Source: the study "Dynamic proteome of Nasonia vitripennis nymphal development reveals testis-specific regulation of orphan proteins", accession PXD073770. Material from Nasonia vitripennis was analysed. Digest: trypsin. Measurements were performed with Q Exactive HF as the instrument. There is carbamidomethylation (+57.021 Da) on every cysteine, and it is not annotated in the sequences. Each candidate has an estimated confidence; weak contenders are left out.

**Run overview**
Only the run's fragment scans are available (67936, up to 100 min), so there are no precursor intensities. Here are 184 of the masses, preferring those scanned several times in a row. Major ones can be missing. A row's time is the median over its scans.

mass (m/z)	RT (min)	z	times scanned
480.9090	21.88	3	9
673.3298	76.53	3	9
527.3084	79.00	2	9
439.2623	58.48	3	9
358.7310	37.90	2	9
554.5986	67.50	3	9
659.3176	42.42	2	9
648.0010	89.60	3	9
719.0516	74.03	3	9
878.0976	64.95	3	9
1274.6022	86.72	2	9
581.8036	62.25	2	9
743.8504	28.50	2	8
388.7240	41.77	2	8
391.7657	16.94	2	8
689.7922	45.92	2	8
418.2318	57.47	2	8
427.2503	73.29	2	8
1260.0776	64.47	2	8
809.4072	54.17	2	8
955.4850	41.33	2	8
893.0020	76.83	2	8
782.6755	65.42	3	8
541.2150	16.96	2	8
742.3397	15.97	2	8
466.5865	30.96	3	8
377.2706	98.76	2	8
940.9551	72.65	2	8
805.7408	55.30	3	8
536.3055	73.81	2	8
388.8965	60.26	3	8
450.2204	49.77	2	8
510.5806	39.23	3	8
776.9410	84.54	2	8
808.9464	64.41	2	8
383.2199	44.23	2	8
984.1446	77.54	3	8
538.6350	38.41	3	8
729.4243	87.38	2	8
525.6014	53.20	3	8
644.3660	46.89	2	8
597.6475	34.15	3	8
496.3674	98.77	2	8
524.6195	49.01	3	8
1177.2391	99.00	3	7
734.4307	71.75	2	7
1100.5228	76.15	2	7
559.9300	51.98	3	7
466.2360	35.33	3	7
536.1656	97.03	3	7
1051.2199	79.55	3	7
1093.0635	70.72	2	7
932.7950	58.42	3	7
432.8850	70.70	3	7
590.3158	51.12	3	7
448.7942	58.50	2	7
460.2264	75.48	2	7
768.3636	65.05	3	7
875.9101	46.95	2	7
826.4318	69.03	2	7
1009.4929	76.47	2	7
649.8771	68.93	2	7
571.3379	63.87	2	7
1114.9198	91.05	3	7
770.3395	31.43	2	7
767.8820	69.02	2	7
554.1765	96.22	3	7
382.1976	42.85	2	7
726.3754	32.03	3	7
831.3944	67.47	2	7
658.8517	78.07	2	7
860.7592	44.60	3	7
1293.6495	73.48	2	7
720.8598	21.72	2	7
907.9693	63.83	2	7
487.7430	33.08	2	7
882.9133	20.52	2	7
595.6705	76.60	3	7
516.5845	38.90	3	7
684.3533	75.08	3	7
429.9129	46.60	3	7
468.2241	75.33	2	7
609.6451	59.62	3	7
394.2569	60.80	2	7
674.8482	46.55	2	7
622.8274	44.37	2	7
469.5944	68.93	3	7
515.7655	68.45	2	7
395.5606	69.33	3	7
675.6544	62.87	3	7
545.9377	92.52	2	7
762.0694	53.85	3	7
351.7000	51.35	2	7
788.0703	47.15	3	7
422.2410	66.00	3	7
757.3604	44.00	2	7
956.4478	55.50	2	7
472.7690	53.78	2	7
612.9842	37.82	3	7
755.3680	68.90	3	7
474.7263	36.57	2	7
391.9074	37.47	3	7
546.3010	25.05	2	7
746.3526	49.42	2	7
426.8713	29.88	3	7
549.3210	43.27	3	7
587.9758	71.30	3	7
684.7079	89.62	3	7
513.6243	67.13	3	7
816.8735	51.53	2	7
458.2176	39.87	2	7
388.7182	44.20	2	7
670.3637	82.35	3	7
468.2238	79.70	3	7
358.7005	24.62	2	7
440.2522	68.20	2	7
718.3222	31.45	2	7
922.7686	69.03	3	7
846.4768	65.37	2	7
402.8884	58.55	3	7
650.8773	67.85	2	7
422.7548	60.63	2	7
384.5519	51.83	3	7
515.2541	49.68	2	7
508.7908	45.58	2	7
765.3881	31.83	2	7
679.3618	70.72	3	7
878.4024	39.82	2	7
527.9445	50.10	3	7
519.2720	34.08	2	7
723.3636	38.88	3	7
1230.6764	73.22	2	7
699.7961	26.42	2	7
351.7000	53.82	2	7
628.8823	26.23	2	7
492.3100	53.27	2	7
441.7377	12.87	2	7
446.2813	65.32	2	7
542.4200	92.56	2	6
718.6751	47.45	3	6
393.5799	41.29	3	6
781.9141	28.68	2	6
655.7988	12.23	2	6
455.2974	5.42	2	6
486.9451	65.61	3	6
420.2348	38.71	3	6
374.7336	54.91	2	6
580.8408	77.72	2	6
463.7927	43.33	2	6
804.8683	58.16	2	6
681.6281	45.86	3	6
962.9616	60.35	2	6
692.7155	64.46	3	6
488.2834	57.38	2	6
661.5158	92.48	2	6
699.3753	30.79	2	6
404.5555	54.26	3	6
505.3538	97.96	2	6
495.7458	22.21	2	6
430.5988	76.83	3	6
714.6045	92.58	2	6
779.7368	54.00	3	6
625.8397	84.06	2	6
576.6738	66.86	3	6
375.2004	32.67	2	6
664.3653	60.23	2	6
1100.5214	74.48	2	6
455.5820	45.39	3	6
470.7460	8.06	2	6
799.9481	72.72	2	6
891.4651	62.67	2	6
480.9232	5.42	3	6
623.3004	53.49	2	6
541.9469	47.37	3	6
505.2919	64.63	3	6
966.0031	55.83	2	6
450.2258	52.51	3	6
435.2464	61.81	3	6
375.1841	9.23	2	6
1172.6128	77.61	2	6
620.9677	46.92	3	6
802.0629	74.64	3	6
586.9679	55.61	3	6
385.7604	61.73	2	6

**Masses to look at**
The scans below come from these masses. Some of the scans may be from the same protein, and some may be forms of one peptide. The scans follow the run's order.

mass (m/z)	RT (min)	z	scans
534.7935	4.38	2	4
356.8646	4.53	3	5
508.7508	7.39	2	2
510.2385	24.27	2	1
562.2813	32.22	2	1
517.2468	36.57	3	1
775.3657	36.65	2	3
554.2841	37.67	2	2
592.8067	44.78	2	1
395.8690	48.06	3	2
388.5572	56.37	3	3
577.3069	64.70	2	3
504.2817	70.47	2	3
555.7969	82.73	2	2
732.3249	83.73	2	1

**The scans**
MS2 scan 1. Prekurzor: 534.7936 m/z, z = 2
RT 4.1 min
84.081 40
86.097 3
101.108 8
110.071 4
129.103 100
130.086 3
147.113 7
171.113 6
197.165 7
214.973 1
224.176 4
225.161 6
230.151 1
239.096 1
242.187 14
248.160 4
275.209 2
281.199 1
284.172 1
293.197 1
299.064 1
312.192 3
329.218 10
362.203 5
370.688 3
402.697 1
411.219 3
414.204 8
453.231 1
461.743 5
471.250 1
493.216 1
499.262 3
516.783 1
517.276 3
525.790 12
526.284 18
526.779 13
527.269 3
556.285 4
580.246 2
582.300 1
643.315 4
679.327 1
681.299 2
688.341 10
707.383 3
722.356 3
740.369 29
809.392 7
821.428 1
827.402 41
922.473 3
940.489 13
Assigned peaks:
imm. K-NH3: 84.081
imm. L/I: 86.097
a1: 101.108
imm. H: 110.071
y1-H2O: 129.103
y1-NH3: 130.086
y1: 147.113
b2-H2O: 224.176
b2-NH3: 225.161
y2-H2O: 230.151
b2: 242.187
y2: 248.160
b3-NH3: 312.192
b3: 329.218
y3: 362.203
y7²⁺: 370.688
b8²⁺: 411.219
y8²⁺: 414.204
b9-NH3²⁺: 453.231
b9²⁺: 461.743
int. PSGHN: 493.216
y4: 499.262
prec-H2O²⁺: 525.790
prec-NH3²⁺: 526.284
y5: 556.285
y6: 643.315
b7: 707.383
y7-H2O: 722.356
y7: 740.369
y8-H2O: 809.392
b8: 821.428
y8: 827.402
b9: 922.473
y9: 940.489
Best match: KLSPSGHNTK (very strong, 99%)

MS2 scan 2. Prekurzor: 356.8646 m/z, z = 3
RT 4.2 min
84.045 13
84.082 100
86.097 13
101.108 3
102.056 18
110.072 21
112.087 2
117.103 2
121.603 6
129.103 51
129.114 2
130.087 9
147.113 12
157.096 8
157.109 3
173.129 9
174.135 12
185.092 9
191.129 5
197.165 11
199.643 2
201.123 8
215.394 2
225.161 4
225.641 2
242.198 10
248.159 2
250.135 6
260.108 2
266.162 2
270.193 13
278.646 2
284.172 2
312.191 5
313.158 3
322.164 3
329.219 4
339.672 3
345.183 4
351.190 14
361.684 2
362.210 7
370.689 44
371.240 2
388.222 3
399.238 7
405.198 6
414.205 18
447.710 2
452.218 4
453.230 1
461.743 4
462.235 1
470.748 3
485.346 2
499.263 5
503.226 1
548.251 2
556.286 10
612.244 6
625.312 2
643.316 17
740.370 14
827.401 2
Same neutral mass as scan 1, in a different charge state and at about the same time. Recurring here: scan 1's y2, y4, y5, y6, y7, y7²⁺, y8 and y8²⁺.
Assigned peaks:
imm. K-NH3: 84.082
imm. L/I: 86.097
a1: 101.108
imm. H: 110.072
y1-H2O: 129.103
y1-NH3: 130.087
y1: 147.113
int. SP-CO: 157.096
int. LS-CO: 173.129
int. SP: 185.092
int. LS: 201.123
b2-NH3: 225.161
y2: 248.159
y4²⁺: 250.135
y5²⁺: 278.646
b3-NH3: 312.191
y6-H2O²⁺: 313.158
y6²⁺: 322.164
b3: 329.219
prec-NH3³⁺: 351.190
y7-H2O²⁺: 361.684
y7²⁺: 370.689
y8-H2O²⁺: 405.198
y8²⁺: 414.205
b9-NH3²⁺: 453.230
b9²⁺: 461.743
y9-NH3²⁺: 462.235
y9²⁺: 470.748
y4: 499.263
y5: 556.286
y6-H2O: 625.312
y6: 643.316
y7: 740.370
y8: 827.401
Best match: KLSPSGHNTK (very strong, 99%)

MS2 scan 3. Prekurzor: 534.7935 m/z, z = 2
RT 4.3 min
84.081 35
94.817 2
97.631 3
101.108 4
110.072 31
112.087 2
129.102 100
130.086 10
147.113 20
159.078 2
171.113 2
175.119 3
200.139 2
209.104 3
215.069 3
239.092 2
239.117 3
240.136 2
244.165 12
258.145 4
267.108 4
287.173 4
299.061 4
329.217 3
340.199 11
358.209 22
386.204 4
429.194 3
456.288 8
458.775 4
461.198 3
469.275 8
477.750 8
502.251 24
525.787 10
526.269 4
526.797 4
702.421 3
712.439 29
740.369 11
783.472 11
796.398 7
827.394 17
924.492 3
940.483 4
Same precursor as scan 1 and at about the same time. The peaks in common include scan 1's b3, y1, y7, y8 and y9.
Assigned peaks:
imm. K-NH3: 84.081
a1: 101.108
imm. H: 110.072
y1-H2O: 129.102
y1-NH3: 130.086
y1: 147.113
b3: 329.217
prec-H2O²⁺: 525.787
y7: 740.369
y8: 827.394
y9: 940.483
Best match: KLSPSGHNTK (strong, 90%)

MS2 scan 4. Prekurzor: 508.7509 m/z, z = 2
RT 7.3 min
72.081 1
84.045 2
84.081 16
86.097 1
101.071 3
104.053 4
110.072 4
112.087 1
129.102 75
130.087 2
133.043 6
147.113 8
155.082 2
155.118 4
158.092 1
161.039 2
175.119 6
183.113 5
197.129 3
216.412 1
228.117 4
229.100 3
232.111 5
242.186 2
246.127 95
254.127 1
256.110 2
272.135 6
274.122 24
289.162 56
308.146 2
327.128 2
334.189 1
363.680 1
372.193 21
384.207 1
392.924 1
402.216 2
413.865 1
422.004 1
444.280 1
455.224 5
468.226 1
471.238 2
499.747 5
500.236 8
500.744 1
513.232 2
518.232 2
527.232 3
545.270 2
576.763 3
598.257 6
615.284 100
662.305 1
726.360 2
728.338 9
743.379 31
Assigned peaks:
imm. K-NH3: 84.081
imm. L/I: 86.097
imm. R-NH3: 112.087
a1: 133.043
y1-NH3: 158.092
y1: 175.119
int. IK: 242.186
a2: 246.127
b2-H2O: 256.110
y2-NH3: 272.135
b2: 274.122
y2: 289.162
y5²⁺: 308.146
int. PND: 327.128
y6-NH3²⁺: 363.680
y6²⁺: 372.193
b3-H2O: 384.207
b3: 402.216
int. KPND: 455.224
prec-H2O²⁺: 499.747
prec-NH3²⁺: 500.236
y4: 518.232
y5-NH3: 598.257
y5: 615.284
b6: 728.338
y6: 743.379
Best match: CIKPNDNR (very strong, 99%)

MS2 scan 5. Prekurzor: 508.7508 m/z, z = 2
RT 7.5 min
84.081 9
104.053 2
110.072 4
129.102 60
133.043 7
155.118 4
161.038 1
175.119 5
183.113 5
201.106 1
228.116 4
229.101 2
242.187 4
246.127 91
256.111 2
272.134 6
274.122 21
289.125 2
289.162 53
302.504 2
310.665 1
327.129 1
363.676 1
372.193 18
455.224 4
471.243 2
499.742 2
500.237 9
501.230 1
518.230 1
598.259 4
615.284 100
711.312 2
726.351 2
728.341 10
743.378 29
The same precursor as scan 4 and at about the same time. Recurring here: that scan's b2, b6, y1, y2, y4, y5, y6 and y6²⁺.
Assigned peaks:
imm. K-NH3: 84.081
a1: 133.043
y1: 175.119
int. IK: 242.187
a2: 246.127
b2-H2O: 256.111
y2-NH3: 272.134
b2: 274.122
y2: 289.162
int. PND: 327.129
y6-NH3²⁺: 363.676
y6²⁺: 372.193
int. KPND: 455.224
prec-H2O²⁺: 499.742
prec-NH3²⁺: 500.237
y4: 518.230
y5-NH3: 598.259
y5: 615.284
b6-NH3: 711.312
y6-NH3: 726.351
b6: 728.341
y6: 743.378
Best match: CIKPNDNR (very strong, 99%)

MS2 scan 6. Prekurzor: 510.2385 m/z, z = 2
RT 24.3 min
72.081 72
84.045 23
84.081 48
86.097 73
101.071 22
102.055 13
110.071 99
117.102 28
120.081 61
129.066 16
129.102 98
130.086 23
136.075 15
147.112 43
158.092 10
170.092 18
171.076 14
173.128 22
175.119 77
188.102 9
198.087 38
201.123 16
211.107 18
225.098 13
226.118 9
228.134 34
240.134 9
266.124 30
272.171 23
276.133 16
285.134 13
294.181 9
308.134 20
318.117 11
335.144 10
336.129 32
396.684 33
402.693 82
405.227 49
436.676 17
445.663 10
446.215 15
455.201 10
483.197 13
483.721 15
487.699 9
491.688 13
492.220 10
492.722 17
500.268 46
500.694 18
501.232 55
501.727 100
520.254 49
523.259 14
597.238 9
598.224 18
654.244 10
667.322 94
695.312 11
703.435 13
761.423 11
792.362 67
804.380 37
Assigned peaks:
imm. V: 72.081
imm. Q-NH3: 84.045
a1: 101.071
imm. H: 110.071
imm. F: 120.081
y1-NH3: 158.092
y1: 175.119
a2: 188.102
b2-H2O: 198.087
int. SH: 225.098
int. HF: 285.134
b3-H2O: 335.144
b3-NH3: 336.129
y6²⁺: 402.693
y3: 405.227
b4-NH3: 483.197
prec-H2O²⁺: 501.232
prec-NH3²⁺: 501.727
y4: 520.254
b5-H2O: 597.238
b5-NH3: 598.224
y5: 667.322
y6: 804.380
Best match: QSHFDMVR (very strong, 99%)

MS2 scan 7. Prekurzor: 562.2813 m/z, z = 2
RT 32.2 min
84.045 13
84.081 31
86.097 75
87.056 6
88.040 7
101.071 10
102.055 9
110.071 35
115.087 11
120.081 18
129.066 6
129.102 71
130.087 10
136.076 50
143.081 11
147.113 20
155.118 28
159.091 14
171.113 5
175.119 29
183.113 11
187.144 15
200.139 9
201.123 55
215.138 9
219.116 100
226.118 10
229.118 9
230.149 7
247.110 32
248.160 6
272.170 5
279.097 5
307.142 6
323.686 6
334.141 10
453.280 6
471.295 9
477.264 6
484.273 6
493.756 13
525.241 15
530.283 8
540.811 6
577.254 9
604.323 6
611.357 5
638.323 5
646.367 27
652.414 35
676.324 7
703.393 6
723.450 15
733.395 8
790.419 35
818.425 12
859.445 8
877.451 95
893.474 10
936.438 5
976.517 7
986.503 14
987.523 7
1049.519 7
Assigned peaks:
imm. Q-NH3: 84.045
imm. Q: 101.071
imm. F: 120.081
y1: 175.119
b2-CH4SO: 183.113
a2: 219.116
b2: 247.110
y5²⁺: 323.686
b3: 334.141
prec-CH4SO²⁺: 530.283
y5: 646.367
y6: 733.395
y7: 790.419
y8-H2O: 859.445
y8: 877.451
y9: 976.517
Best match: M[Oxidation]VSGSPQFVR (very strong, 99%)

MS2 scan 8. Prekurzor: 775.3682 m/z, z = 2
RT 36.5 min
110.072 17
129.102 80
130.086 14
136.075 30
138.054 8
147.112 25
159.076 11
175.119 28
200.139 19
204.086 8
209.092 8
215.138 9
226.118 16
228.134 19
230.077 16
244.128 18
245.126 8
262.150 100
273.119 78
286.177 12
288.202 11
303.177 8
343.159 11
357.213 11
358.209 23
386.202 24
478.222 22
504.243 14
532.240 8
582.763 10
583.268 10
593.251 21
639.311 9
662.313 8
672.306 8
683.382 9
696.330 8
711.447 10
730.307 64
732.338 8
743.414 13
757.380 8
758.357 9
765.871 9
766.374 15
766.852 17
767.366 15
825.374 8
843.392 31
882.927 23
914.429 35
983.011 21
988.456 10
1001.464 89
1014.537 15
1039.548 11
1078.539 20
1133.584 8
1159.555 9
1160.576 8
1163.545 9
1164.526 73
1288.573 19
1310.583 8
Assigned peaks:
imm. H: 110.072
imm. Y: 136.075
b2: 159.076
y1: 175.119
int. NL-CO: 200.139
int. NL: 228.134
a3: 245.126
y2: 262.150
b3: 273.119
a4: 358.209
b4: 386.202
y4: 478.222
b5-NH3: 532.240
y10²⁺: 582.763
y10²⁺ iso1: 583.268
y5: 593.251
y11²⁺: 639.311
y12²⁺: 696.330
y6: 730.307
prec-NH3²⁺: 766.852
y7: 843.392
y8: 914.429
y9: 1001.464
y10: 1164.526
b12: 1288.573
Best match: TGNLYSAIHDTDSR (very strong, 99%)

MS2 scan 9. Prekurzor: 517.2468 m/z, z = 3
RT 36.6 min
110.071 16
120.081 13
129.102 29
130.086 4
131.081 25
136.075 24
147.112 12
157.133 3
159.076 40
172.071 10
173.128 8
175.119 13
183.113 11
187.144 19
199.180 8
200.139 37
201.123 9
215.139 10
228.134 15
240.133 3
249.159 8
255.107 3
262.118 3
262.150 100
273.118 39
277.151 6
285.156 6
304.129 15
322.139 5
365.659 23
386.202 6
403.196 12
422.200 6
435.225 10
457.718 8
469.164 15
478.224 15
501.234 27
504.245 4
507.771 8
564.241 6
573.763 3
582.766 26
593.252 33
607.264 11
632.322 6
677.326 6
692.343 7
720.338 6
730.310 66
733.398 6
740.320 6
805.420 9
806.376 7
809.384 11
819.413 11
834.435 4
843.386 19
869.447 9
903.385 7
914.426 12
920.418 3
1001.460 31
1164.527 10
Same neutral mass as scan 8, at another charge and at about the same time. Shared peaks include scan 8's y4, y5, y6, y7, y8, y9, y10 and y10²⁺.
Assigned peaks:
imm. H: 110.071
a2: 131.081
imm. Y: 136.075
b2: 159.076
int. GN: 172.071
y1: 175.119
int. NL-CO: 200.139
int. NL: 228.134
b3-H2O: 255.107
y2: 262.150
b3: 273.118
int. GNL: 285.156
int. YSA-H2O: 304.129
int. YSA: 322.139
y6²⁺: 365.659
b4: 386.202
y7²⁺: 422.200
int. LYSA: 435.225
y8²⁺: 457.718
int. HDTD: 469.164
y4: 478.224
y9²⁺: 501.234
y10-H2O²⁺: 573.763
y10²⁺: 582.766
y5: 593.252
y6: 730.310
y7: 843.386
y8: 914.426
y9: 1001.460
y10: 1164.527
Best match: TGNLYSAIHDTDSR (very strong, 99%)

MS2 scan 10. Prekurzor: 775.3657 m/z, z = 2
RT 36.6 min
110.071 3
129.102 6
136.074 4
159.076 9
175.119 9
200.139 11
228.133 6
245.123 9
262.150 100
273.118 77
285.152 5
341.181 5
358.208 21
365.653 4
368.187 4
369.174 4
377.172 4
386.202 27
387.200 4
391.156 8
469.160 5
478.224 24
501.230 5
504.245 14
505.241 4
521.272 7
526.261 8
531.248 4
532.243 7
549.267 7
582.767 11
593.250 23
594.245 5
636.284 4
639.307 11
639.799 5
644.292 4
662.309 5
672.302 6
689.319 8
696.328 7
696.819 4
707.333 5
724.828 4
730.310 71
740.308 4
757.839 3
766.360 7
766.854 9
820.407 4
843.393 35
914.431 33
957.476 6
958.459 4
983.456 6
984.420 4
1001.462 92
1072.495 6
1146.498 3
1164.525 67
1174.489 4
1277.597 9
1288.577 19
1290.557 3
The same neutral mass as scan 9, at another charge and at about the same time. Recurring here: that scan's y5, y6, y7, y8, y9, y9²⁺, y10 and y10²⁺.
Assigned peaks:
imm. H: 110.071
imm. Y: 136.074
b2: 159.076
y1: 175.119
int. NL-CO: 200.139
int. NL: 228.133
a3: 245.123
y2: 262.150
b3: 273.118
int. GNL: 285.152
a4: 358.208
b4-NH3: 369.174
b4: 386.202
y4: 478.224
y9²⁺: 501.230
a5: 521.272
b5-NH3: 532.243
b5: 549.267
y10²⁺: 582.767
y5: 593.250
b12-NH3²⁺: 636.284
y11²⁺: 639.307
b7-H2O: 689.319
y12²⁺: 696.328
b7: 707.333
y6: 730.310
prec-H2O²⁺: 766.360
prec-NH3²⁺: 766.854
y7: 843.393
y8: 914.431
b9: 957.476
y9-H2O: 983.456
y9: 1001.462
b10: 1072.495
y10: 1164.525
y11: 1277.597
b12: 1288.577
Best match: TGNLYSAIHDTDSR (very strong, 99%)

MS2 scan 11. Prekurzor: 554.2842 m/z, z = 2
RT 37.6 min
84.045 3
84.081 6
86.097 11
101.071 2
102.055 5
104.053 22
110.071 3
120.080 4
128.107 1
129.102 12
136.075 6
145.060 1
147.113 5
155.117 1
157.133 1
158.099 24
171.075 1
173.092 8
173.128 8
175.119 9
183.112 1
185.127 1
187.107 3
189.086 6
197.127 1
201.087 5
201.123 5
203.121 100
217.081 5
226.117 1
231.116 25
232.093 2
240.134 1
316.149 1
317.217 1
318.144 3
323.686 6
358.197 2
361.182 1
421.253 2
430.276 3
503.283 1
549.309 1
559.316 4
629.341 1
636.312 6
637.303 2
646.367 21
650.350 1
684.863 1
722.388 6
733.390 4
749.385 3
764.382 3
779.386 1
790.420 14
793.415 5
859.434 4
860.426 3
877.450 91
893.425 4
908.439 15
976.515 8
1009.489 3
Relative to scan 7, the neutral mass is about 15.99 Da lighter. The peaks in common include scan 7's y1, y5, y5²⁺, y6, y7, y8 and y9. Shifted by that mass: scan 7's b2 to 231.116, b3 to 318.144.
Assigned peaks:
imm. Q-NH3: 84.045
imm. Q: 101.071
imm. M: 104.053
imm. F: 120.080
int. SG: 145.060
y1: 175.119
int. VS: 187.107
a2: 203.121
int. PQ: 226.117
b2: 231.116
int. SGS: 232.093
b3: 318.144
y5²⁺: 323.686
y6-H2O²⁺: 358.197
y3: 421.253
y4: 549.309
y5-NH3: 629.341
y5: 646.367
y6: 733.390
y7: 790.420
y8-H2O: 859.434
y8-NH3: 860.426
y8: 877.450
y9: 976.515
Best match: MVSGSPQFVR (very strong, 99%)
Probable co-eluting peptide: VTDAYEAAIR, charge 2, m/z 554.78; its peaks: b2 201.123, b3 316.149, y4 430.276, y5 559.316, y7 793.415, y8 908.439, y9 1009.489

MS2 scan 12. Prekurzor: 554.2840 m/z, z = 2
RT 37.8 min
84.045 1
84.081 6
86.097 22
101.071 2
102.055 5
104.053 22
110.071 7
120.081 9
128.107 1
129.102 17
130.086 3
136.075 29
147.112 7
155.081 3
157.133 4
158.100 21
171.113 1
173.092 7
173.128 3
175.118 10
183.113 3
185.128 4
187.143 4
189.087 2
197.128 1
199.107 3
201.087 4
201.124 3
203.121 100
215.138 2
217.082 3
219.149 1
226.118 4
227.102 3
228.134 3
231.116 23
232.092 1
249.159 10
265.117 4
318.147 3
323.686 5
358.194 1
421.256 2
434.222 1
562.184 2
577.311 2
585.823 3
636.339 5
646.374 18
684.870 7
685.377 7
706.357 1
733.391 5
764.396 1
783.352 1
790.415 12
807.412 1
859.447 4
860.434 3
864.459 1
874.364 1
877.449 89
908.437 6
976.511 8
The same precursor as scan 11 and at about the same time. Recurring here: scan 11's y1, y3, y5, y5²⁺, y6, y7, y8 and y9.
Assigned peaks:
imm. Q-NH3: 84.045
imm. Q: 101.071
imm. M: 104.053
imm. F: 120.081
y1: 175.118
a2: 203.121
int. PQ: 226.118
b2: 231.116
int. SGS: 232.092
b3: 318.147
y5²⁺: 323.686
y6-H2O²⁺: 358.194
y3: 421.256
y5: 646.374
y6: 733.391
y7: 790.415
y8-H2O: 859.447
y8-NH3: 860.434
y8: 877.449
y9: 976.511
Best match: MVSGSPQFVR (very strong, 99%)

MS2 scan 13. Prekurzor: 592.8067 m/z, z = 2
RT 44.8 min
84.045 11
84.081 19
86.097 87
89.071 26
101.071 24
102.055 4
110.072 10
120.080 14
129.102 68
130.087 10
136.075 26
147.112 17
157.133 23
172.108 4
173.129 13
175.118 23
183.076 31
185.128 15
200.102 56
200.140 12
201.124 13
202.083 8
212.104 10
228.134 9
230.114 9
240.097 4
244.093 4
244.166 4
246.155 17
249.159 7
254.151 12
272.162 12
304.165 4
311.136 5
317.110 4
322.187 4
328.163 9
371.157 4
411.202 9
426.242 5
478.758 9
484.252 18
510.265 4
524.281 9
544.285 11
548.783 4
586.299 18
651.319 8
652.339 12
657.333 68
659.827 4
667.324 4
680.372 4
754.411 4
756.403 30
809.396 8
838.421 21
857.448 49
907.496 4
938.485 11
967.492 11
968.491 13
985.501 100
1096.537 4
Assigned peaks:
imm. Q-NH3: 84.045
imm. Q: 101.071
imm. F: 120.080
imm. Y: 136.075
a2: 172.108
int. TV-CO: 173.129
y1: 175.118
b2-NH3: 183.076
b2: 200.102
int. TV: 201.124
int. QT-H2O: 212.104
int. QT: 230.114
int. TVA-H2O: 254.151
int. TVA: 272.162
b3-NH3: 311.136
y2: 322.187
b3: 328.163
b4-H2O: 411.202
y8-H2O²⁺: 484.252
b5-H2O: 510.265
y4: 586.299
y5: 657.333
y6: 756.403
y7: 857.448
y8-H2O: 967.492
y8-H2O iso1: 968.491
y8: 985.501
y9-NH3: 1096.537
Best match: AQQTVATYFR (very strong, 99%)

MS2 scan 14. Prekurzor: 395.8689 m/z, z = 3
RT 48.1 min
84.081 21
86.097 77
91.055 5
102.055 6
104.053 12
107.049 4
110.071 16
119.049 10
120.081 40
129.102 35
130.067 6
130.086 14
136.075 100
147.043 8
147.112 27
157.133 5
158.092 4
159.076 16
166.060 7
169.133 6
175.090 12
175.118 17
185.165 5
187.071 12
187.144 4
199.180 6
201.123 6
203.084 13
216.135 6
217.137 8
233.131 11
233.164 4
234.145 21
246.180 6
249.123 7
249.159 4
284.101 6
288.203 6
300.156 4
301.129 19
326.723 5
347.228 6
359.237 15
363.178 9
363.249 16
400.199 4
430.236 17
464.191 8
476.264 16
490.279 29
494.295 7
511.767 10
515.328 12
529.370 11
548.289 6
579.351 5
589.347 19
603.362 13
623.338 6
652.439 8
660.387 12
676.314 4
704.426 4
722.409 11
Assigned peaks:
imm. K-NH3: 84.081
imm. L/I: 86.097
imm. E: 102.055
imm. H: 110.071
imm. F: 120.081
y1-H2O: 129.102
y1-NH3: 130.086
imm. Y: 136.075
y1: 147.112
int. LS: 201.123
y2-H2O: 216.135
y2: 234.145
int. YH: 301.129
y3: 347.228
int. YHV: 400.199
y7²⁺: 430.236
b3: 464.191
y4: 494.295
y8²⁺: 511.767
y5: 623.338
y6: 722.409
Best match: YYHVEFLSK (very strong, 99%)

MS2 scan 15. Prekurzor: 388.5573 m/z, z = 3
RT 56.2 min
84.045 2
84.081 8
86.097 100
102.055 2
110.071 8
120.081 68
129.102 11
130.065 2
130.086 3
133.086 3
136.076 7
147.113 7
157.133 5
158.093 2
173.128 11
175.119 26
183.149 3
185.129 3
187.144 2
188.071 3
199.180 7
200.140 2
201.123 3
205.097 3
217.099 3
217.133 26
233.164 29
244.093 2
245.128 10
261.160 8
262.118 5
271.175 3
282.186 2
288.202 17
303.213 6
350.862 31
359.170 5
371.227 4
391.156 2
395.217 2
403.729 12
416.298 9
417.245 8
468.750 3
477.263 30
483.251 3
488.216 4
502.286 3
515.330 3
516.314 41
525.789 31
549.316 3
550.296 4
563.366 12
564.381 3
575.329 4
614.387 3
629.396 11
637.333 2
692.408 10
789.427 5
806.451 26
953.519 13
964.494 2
Assigned peaks:
imm. E-H2O: 84.045
imm. K-NH3: 84.081
imm. L/I: 86.097
imm. E: 102.055
imm. F: 120.081
y1-NH3: 158.093
y1: 175.119
a2: 183.149
y3-NH3²⁺: 200.140
int. PF-CO: 217.133
int. FL-CO: 233.164
int. NE: 244.093
int. PF: 245.128
int. FL: 261.160
int. FN: 262.118
y4²⁺: 282.186
y2: 303.213
y8³⁺: 350.862
int. PFN: 359.170
y6-NH3²⁺: 395.217
y6²⁺: 403.729
y3: 416.298
y7-NH3²⁺: 468.750
y7²⁺: 477.263
int. PFNE: 488.216
y8²⁺: 525.789
y4: 563.366
y5: 692.408
y6-NH3: 789.427
y6: 806.451
y7: 953.519
Best match: IPFNEFLKR (very strong, 99%)

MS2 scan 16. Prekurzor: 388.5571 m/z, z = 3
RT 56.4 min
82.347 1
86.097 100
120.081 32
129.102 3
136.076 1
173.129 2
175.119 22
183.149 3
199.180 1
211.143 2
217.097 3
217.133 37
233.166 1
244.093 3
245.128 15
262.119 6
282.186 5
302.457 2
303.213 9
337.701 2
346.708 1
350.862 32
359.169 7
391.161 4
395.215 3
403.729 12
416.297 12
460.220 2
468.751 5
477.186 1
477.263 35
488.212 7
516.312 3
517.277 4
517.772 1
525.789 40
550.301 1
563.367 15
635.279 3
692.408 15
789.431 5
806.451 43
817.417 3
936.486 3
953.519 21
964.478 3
The same precursor as scan 15 and at about the same time. The peaks in common include scan 15's y4²⁺, y5, y6, y6²⁺, y7, y7²⁺, y8²⁺ and y8³⁺.
Assigned peaks:
imm. L/I: 86.097
imm. F: 120.081
y1: 175.119
a2: 183.149
b2: 211.143
int. PF-CO: 217.133
int. NE: 244.093
int. PF: 245.128
int. FN: 262.119
y4²⁺: 282.186
y2: 303.213
y5-H2O²⁺: 337.701
y5²⁺: 346.708
y8³⁺: 350.862
int. PFN: 359.169
int. FNE: 391.161
y6-NH3²⁺: 395.215
y6²⁺: 403.729
y3: 416.297
y7-NH3²⁺: 468.751
y7²⁺: 477.263
int. PFNE: 488.212
y8-NH3²⁺: 517.277
y8²⁺: 525.789
y4: 563.367
int. PFNEF: 635.279
y5: 692.408
y6-NH3: 789.431
y6: 806.451
y7-NH3: 936.486
y7: 953.519
Best match: IPFNEFLKR (very strong, 99%)

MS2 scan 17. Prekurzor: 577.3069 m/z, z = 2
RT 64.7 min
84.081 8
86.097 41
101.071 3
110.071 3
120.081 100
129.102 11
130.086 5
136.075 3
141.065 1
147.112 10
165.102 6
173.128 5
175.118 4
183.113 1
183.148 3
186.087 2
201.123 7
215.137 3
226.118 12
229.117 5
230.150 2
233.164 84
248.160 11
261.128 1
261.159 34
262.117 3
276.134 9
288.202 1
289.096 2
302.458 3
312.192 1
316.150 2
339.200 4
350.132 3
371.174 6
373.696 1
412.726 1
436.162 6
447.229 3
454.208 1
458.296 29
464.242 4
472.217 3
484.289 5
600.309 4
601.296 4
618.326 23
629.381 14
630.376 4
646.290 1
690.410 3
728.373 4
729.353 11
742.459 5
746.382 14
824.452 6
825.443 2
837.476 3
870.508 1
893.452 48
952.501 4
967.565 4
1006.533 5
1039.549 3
Assigned peaks:
imm. K-NH3: 84.081
imm. L/I: 86.097
imm. Q: 101.071
imm. F: 120.081
y1-H2O: 129.102
y1-NH3: 130.086
y1: 147.112
int. IT: 215.137
y2-H2O: 230.150
a2: 233.164
y2: 248.160
b2: 261.159
int. FQ: 276.134
int. QC: 289.096
int. PIT: 312.192
int. CPI: 371.174
y6²⁺: 373.696
int. FQC: 436.162
y7²⁺: 447.229
y4: 458.296
y5-NH3: 601.296
y5: 618.326
y6-H2O: 728.373
y6-NH3: 729.353
y6: 746.382
y7: 893.452
y8: 1006.533
Best match: FLFQCPITK (very strong, 99%)

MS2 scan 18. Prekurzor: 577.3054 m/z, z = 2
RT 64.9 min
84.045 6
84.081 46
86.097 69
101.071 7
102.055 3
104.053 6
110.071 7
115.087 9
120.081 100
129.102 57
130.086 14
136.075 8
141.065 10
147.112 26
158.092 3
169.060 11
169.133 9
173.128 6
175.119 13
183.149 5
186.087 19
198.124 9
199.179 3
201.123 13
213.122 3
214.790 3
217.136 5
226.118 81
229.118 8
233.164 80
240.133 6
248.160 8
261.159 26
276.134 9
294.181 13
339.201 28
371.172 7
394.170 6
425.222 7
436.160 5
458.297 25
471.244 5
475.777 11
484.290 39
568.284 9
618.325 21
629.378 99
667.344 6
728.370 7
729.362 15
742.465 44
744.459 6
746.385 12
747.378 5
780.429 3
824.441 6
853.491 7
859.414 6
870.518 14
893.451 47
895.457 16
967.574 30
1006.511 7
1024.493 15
The same precursor as scan 17 and at about the same time. Recurring here: that scan's b2, y1, y2, y4, y5, y6 and y7.
Assigned peaks:
imm. Q-NH3: 84.045
imm. K-NH3: 84.081
imm. L/I: 86.097
imm. Q: 101.071
imm. F: 120.081
y1-H2O: 129.102
y1-NH3: 130.086
y1: 147.112
a2: 233.164
y2: 248.160
b2: 261.159
int. CPI: 371.172
y4: 458.297
y5: 618.325
y6-H2O: 728.370
y6-NH3: 729.362
y6: 746.385
y7: 893.451
Best match: FLFQCPITK (very strong, 99%)

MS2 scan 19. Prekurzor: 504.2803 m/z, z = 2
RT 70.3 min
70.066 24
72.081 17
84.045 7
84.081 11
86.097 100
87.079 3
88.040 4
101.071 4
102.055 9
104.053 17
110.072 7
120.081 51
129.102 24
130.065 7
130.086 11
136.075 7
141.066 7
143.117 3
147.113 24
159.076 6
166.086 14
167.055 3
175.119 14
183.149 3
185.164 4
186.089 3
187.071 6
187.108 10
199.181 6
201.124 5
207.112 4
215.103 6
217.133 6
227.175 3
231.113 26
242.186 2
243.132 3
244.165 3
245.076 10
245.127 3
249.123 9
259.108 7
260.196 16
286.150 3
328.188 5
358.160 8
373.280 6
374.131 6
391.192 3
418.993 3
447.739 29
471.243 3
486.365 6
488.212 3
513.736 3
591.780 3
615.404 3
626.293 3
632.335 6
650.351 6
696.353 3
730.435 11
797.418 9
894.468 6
Compared with scan 16, this peptide measures about 156.10 Da lighter. Moved by the same mass, divided by the ion's charge: that scan's y2 to 147.113 (y1 here), y3 to 260.196 (y2 here), y6 to 650.351 (y5 here), y7 to 797.418 (y6 here), y8²⁺ to 447.739 (y7²⁺ here).
Assigned peaks:
imm. P: 70.066
imm. E-H2O: 84.045
imm. K-NH3: 84.081
imm. L/I: 86.097
imm. E: 102.055
imm. F: 120.081
y1-H2O: 129.102
y1-NH3: 130.086
y1: 147.113
a2: 183.149
int. PF-CO: 217.133
y2-H2O: 242.186
int. PF: 245.127
y2: 260.196
y7²⁺: 447.739
int. PFNE: 488.212
y5-H2O: 632.335
y5: 650.351
y6: 797.418
y7: 894.468
Best match: IPFNEFLK (very strong, 99%)

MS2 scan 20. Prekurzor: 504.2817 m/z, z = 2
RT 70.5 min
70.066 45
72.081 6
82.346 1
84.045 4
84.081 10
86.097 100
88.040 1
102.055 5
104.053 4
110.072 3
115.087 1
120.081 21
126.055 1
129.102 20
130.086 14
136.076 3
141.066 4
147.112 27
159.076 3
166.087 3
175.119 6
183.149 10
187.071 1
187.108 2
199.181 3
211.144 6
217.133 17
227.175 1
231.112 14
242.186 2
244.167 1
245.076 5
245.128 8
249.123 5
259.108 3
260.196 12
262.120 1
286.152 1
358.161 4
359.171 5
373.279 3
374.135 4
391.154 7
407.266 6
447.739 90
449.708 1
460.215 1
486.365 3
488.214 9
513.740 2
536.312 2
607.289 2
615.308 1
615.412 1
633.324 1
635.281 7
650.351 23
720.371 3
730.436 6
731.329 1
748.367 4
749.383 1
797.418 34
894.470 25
The same precursor as scan 19 and at about the same time. The peaks in common include scan 19's y1, y2, y5, y6, y7 and y7²⁺.
Assigned peaks:
imm. P: 70.066
imm. E-H2O: 84.045
imm. K-NH3: 84.081
imm. L/I: 86.097
imm. E: 102.055
imm. F: 120.081
y1-H2O: 129.102
y1-NH3: 130.086
y1: 147.112
a2: 183.149
b2: 211.144
int. PF-CO: 217.133
y2-H2O: 242.186
int. PF: 245.128
y2: 260.196
int. FN: 262.120
int. PFN: 359.171
y3: 407.266
y7²⁺: 447.739
int. PFNE: 488.214
y4: 536.312
y5-NH3: 633.324
int. PFNEF: 635.281
y5: 650.351
a6: 720.371
b6: 748.367
y6: 797.418
y7: 894.470
Best match: IPFNEFLK (very strong, 99%)

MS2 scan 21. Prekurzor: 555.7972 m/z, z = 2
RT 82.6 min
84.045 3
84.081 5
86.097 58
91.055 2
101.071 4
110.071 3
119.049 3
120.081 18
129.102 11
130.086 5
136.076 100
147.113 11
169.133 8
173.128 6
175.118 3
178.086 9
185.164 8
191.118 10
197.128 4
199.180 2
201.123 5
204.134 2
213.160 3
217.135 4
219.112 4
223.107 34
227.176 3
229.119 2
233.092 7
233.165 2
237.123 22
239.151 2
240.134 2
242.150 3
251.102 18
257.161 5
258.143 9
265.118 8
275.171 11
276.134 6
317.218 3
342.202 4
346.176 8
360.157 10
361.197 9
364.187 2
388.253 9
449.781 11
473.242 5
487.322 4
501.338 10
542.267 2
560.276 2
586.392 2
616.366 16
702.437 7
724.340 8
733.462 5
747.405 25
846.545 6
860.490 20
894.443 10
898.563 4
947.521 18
Assigned peaks:
imm. Q-NH3: 84.045
imm. K-NH3: 84.081
imm. L/I: 86.097
imm. Q: 101.071
y1-H2O: 129.102
y1-NH3: 130.086
imm. Y: 136.076
y1: 147.113
int. SL-CO: 173.128
int. LL-CO: 199.180
int. SL: 201.123
a2: 223.107
int. LL: 227.176
int. DL: 229.119
b2-H2O: 233.092
int. LQ: 242.150
b2: 251.102
y2-H2O: 257.161
y2-NH3: 258.143
y2: 275.171
int. DLL: 342.202
b3-H2O: 346.176
int. LMD: 360.157
b3: 364.187
y3: 388.253
int. LMDL: 473.242
y4: 501.338
y5: 616.366
y6: 747.405
y7: 860.490
y8: 947.521
Best match: YSLMDLLQK (very strong, 99%)

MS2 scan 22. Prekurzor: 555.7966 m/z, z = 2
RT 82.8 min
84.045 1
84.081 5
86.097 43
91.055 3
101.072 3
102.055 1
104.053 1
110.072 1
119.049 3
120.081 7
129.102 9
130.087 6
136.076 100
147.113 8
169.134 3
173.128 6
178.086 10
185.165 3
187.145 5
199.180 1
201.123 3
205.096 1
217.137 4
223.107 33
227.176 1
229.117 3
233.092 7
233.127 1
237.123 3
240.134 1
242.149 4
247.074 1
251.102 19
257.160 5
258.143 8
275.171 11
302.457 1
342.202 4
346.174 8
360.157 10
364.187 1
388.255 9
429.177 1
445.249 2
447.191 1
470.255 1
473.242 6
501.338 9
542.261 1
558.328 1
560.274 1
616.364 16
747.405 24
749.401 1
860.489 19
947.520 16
The same precursor as scan 21 and at about the same time. The peaks in common include scan 21's y1, y2, y3, y4, y5, y6, y7 and y8.
Assigned peaks:
imm. Q-NH3: 84.045
imm. K-NH3: 84.081
imm. L/I: 86.097
imm. Q: 101.072
imm. M: 104.053
y1-H2O: 129.102
y1-NH3: 130.087
imm. Y: 136.076
y1: 147.113
int. SL-CO: 173.128
int. LL-CO: 199.180
int. SL: 201.123
a2: 223.107
int. LL: 227.176
int. DL: 229.117
b2-H2O: 233.092
int. LQ: 242.149
int. MD: 247.074
b2: 251.102
y2-H2O: 257.160
y2-NH3: 258.143
y2: 275.171
int. DLL: 342.202
b3-H2O: 346.174
int. LMD: 360.157
b3: 364.187
y3: 388.255
int. SLMD: 447.191
int. LMDL: 473.242
y4: 501.338
y5: 616.364
y6: 747.405
y7: 860.489
y8: 947.520
Best match: YSLMDLLQK (very strong, 99%)

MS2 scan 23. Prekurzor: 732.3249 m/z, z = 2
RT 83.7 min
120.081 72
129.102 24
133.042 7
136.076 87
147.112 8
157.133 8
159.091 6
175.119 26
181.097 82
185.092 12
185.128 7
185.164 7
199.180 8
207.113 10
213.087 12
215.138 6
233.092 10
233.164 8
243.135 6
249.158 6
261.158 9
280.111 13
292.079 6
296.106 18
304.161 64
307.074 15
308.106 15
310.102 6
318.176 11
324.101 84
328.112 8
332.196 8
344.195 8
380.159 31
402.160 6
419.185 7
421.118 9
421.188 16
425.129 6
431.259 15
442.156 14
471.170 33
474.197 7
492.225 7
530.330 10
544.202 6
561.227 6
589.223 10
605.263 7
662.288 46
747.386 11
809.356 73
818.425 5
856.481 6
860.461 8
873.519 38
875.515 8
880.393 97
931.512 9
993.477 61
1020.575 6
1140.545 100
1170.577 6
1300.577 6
Assigned peaks:
imm. F: 120.081
imm. C(cam): 133.042
imm. Y: 136.076
int. LA-CO: 157.133
imm. W: 159.091
y1: 175.119
int. LA: 185.128
int. FL-CO: 233.164
int. FL: 261.158
int. CF-CO: 280.111
a2: 296.106
y2: 304.161
int. CF: 308.106
b2: 324.101
int. FLA: 332.196
y3-NH3: 402.160
y3: 419.185
int. CFL: 421.188
b3: 471.170
int. CFLA: 492.225
y4: 605.263
y5: 662.288
y6: 809.356
y7: 880.393
y8: 993.477
y9: 1140.545
y10: 1300.577
Best match: YCFLAFGWDER (very strong, 99%)
Probable co-eluting peptide: DPDNFPFVVLGNK, charge 2, m/z 731.37; its peaks: y1 147.112, b2 213.087, y3 318.176, b3 328.112, y4 431.259, b4 442.156, y5 530.330, b5 589.223, y8 873.519

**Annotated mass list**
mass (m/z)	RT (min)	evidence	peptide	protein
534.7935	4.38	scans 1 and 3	KLSPSGHNTK	non-specific serine/threonine protein kinase (A0A7M7QMB5)
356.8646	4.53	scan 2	KLSPSGHNTK	non-specific serine/threonine protein kinase (A0A7M7QMB5)
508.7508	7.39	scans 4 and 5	CIKPNDNR	non-specific serine/threonine protein kinase (A0A7M7QMB5)
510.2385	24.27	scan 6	QSHFDMVR	non-specific serine/threonine protein kinase (A0A7M7QMB5)
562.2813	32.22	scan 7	M[Oxidation]VSGSPQFVR	non-specific serine/threonine protein kinase (A0A7M7QMB5)
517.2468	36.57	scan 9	TGNLYSAIHDTDSR	non-specific serine/threonine protein kinase (A0A7M7QMB5)
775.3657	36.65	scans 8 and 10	TGNLYSAIHDTDSR	non-specific serine/threonine protein kinase (A0A7M7QMB5)
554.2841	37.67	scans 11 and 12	MVSGSPQFVR	non-specific serine/threonine protein kinase (A0A7M7QMB5)
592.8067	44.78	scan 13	AQQTVATYFR	non-specific serine/threonine protein kinase (A0A7M7QMB5)
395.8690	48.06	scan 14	YYHVEFLSK	non-specific serine/threonine protein kinase (A0A7M7QMB5)
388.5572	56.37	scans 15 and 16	IPFNEFLKR	non-specific serine/threonine protein kinase (A0A7M7QMB5)
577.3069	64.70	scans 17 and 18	FLFQCPITK	non-specific serine/threonine protein kinase (A0A7M7QMB5)
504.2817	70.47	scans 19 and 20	IPFNEFLK	non-specific serine/threonine protein kinase (A0A7M7QMB5)
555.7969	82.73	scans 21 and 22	YSLMDLLQK	non-specific serine/threonine protein kinase (A0A7M7QMB5)
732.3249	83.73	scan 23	YCFLAFGWDER	non-specific serine/threonine protein kinase (A0A7M7QMB5)

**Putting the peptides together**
- Scans 1, 2, 3, 4, 5, 6, 7, 8, 9, 10, 11, 12, 13, 14, 15, 16, 17, 18, 19, 20, 21, 22 and 23: 12 peptides of non-specific serine/threonine protein kinase (A0A7M7QMB5). These scans cover residues 878-918, 932-968, 1002-1021 and 1052-1060 of its 1431 residues.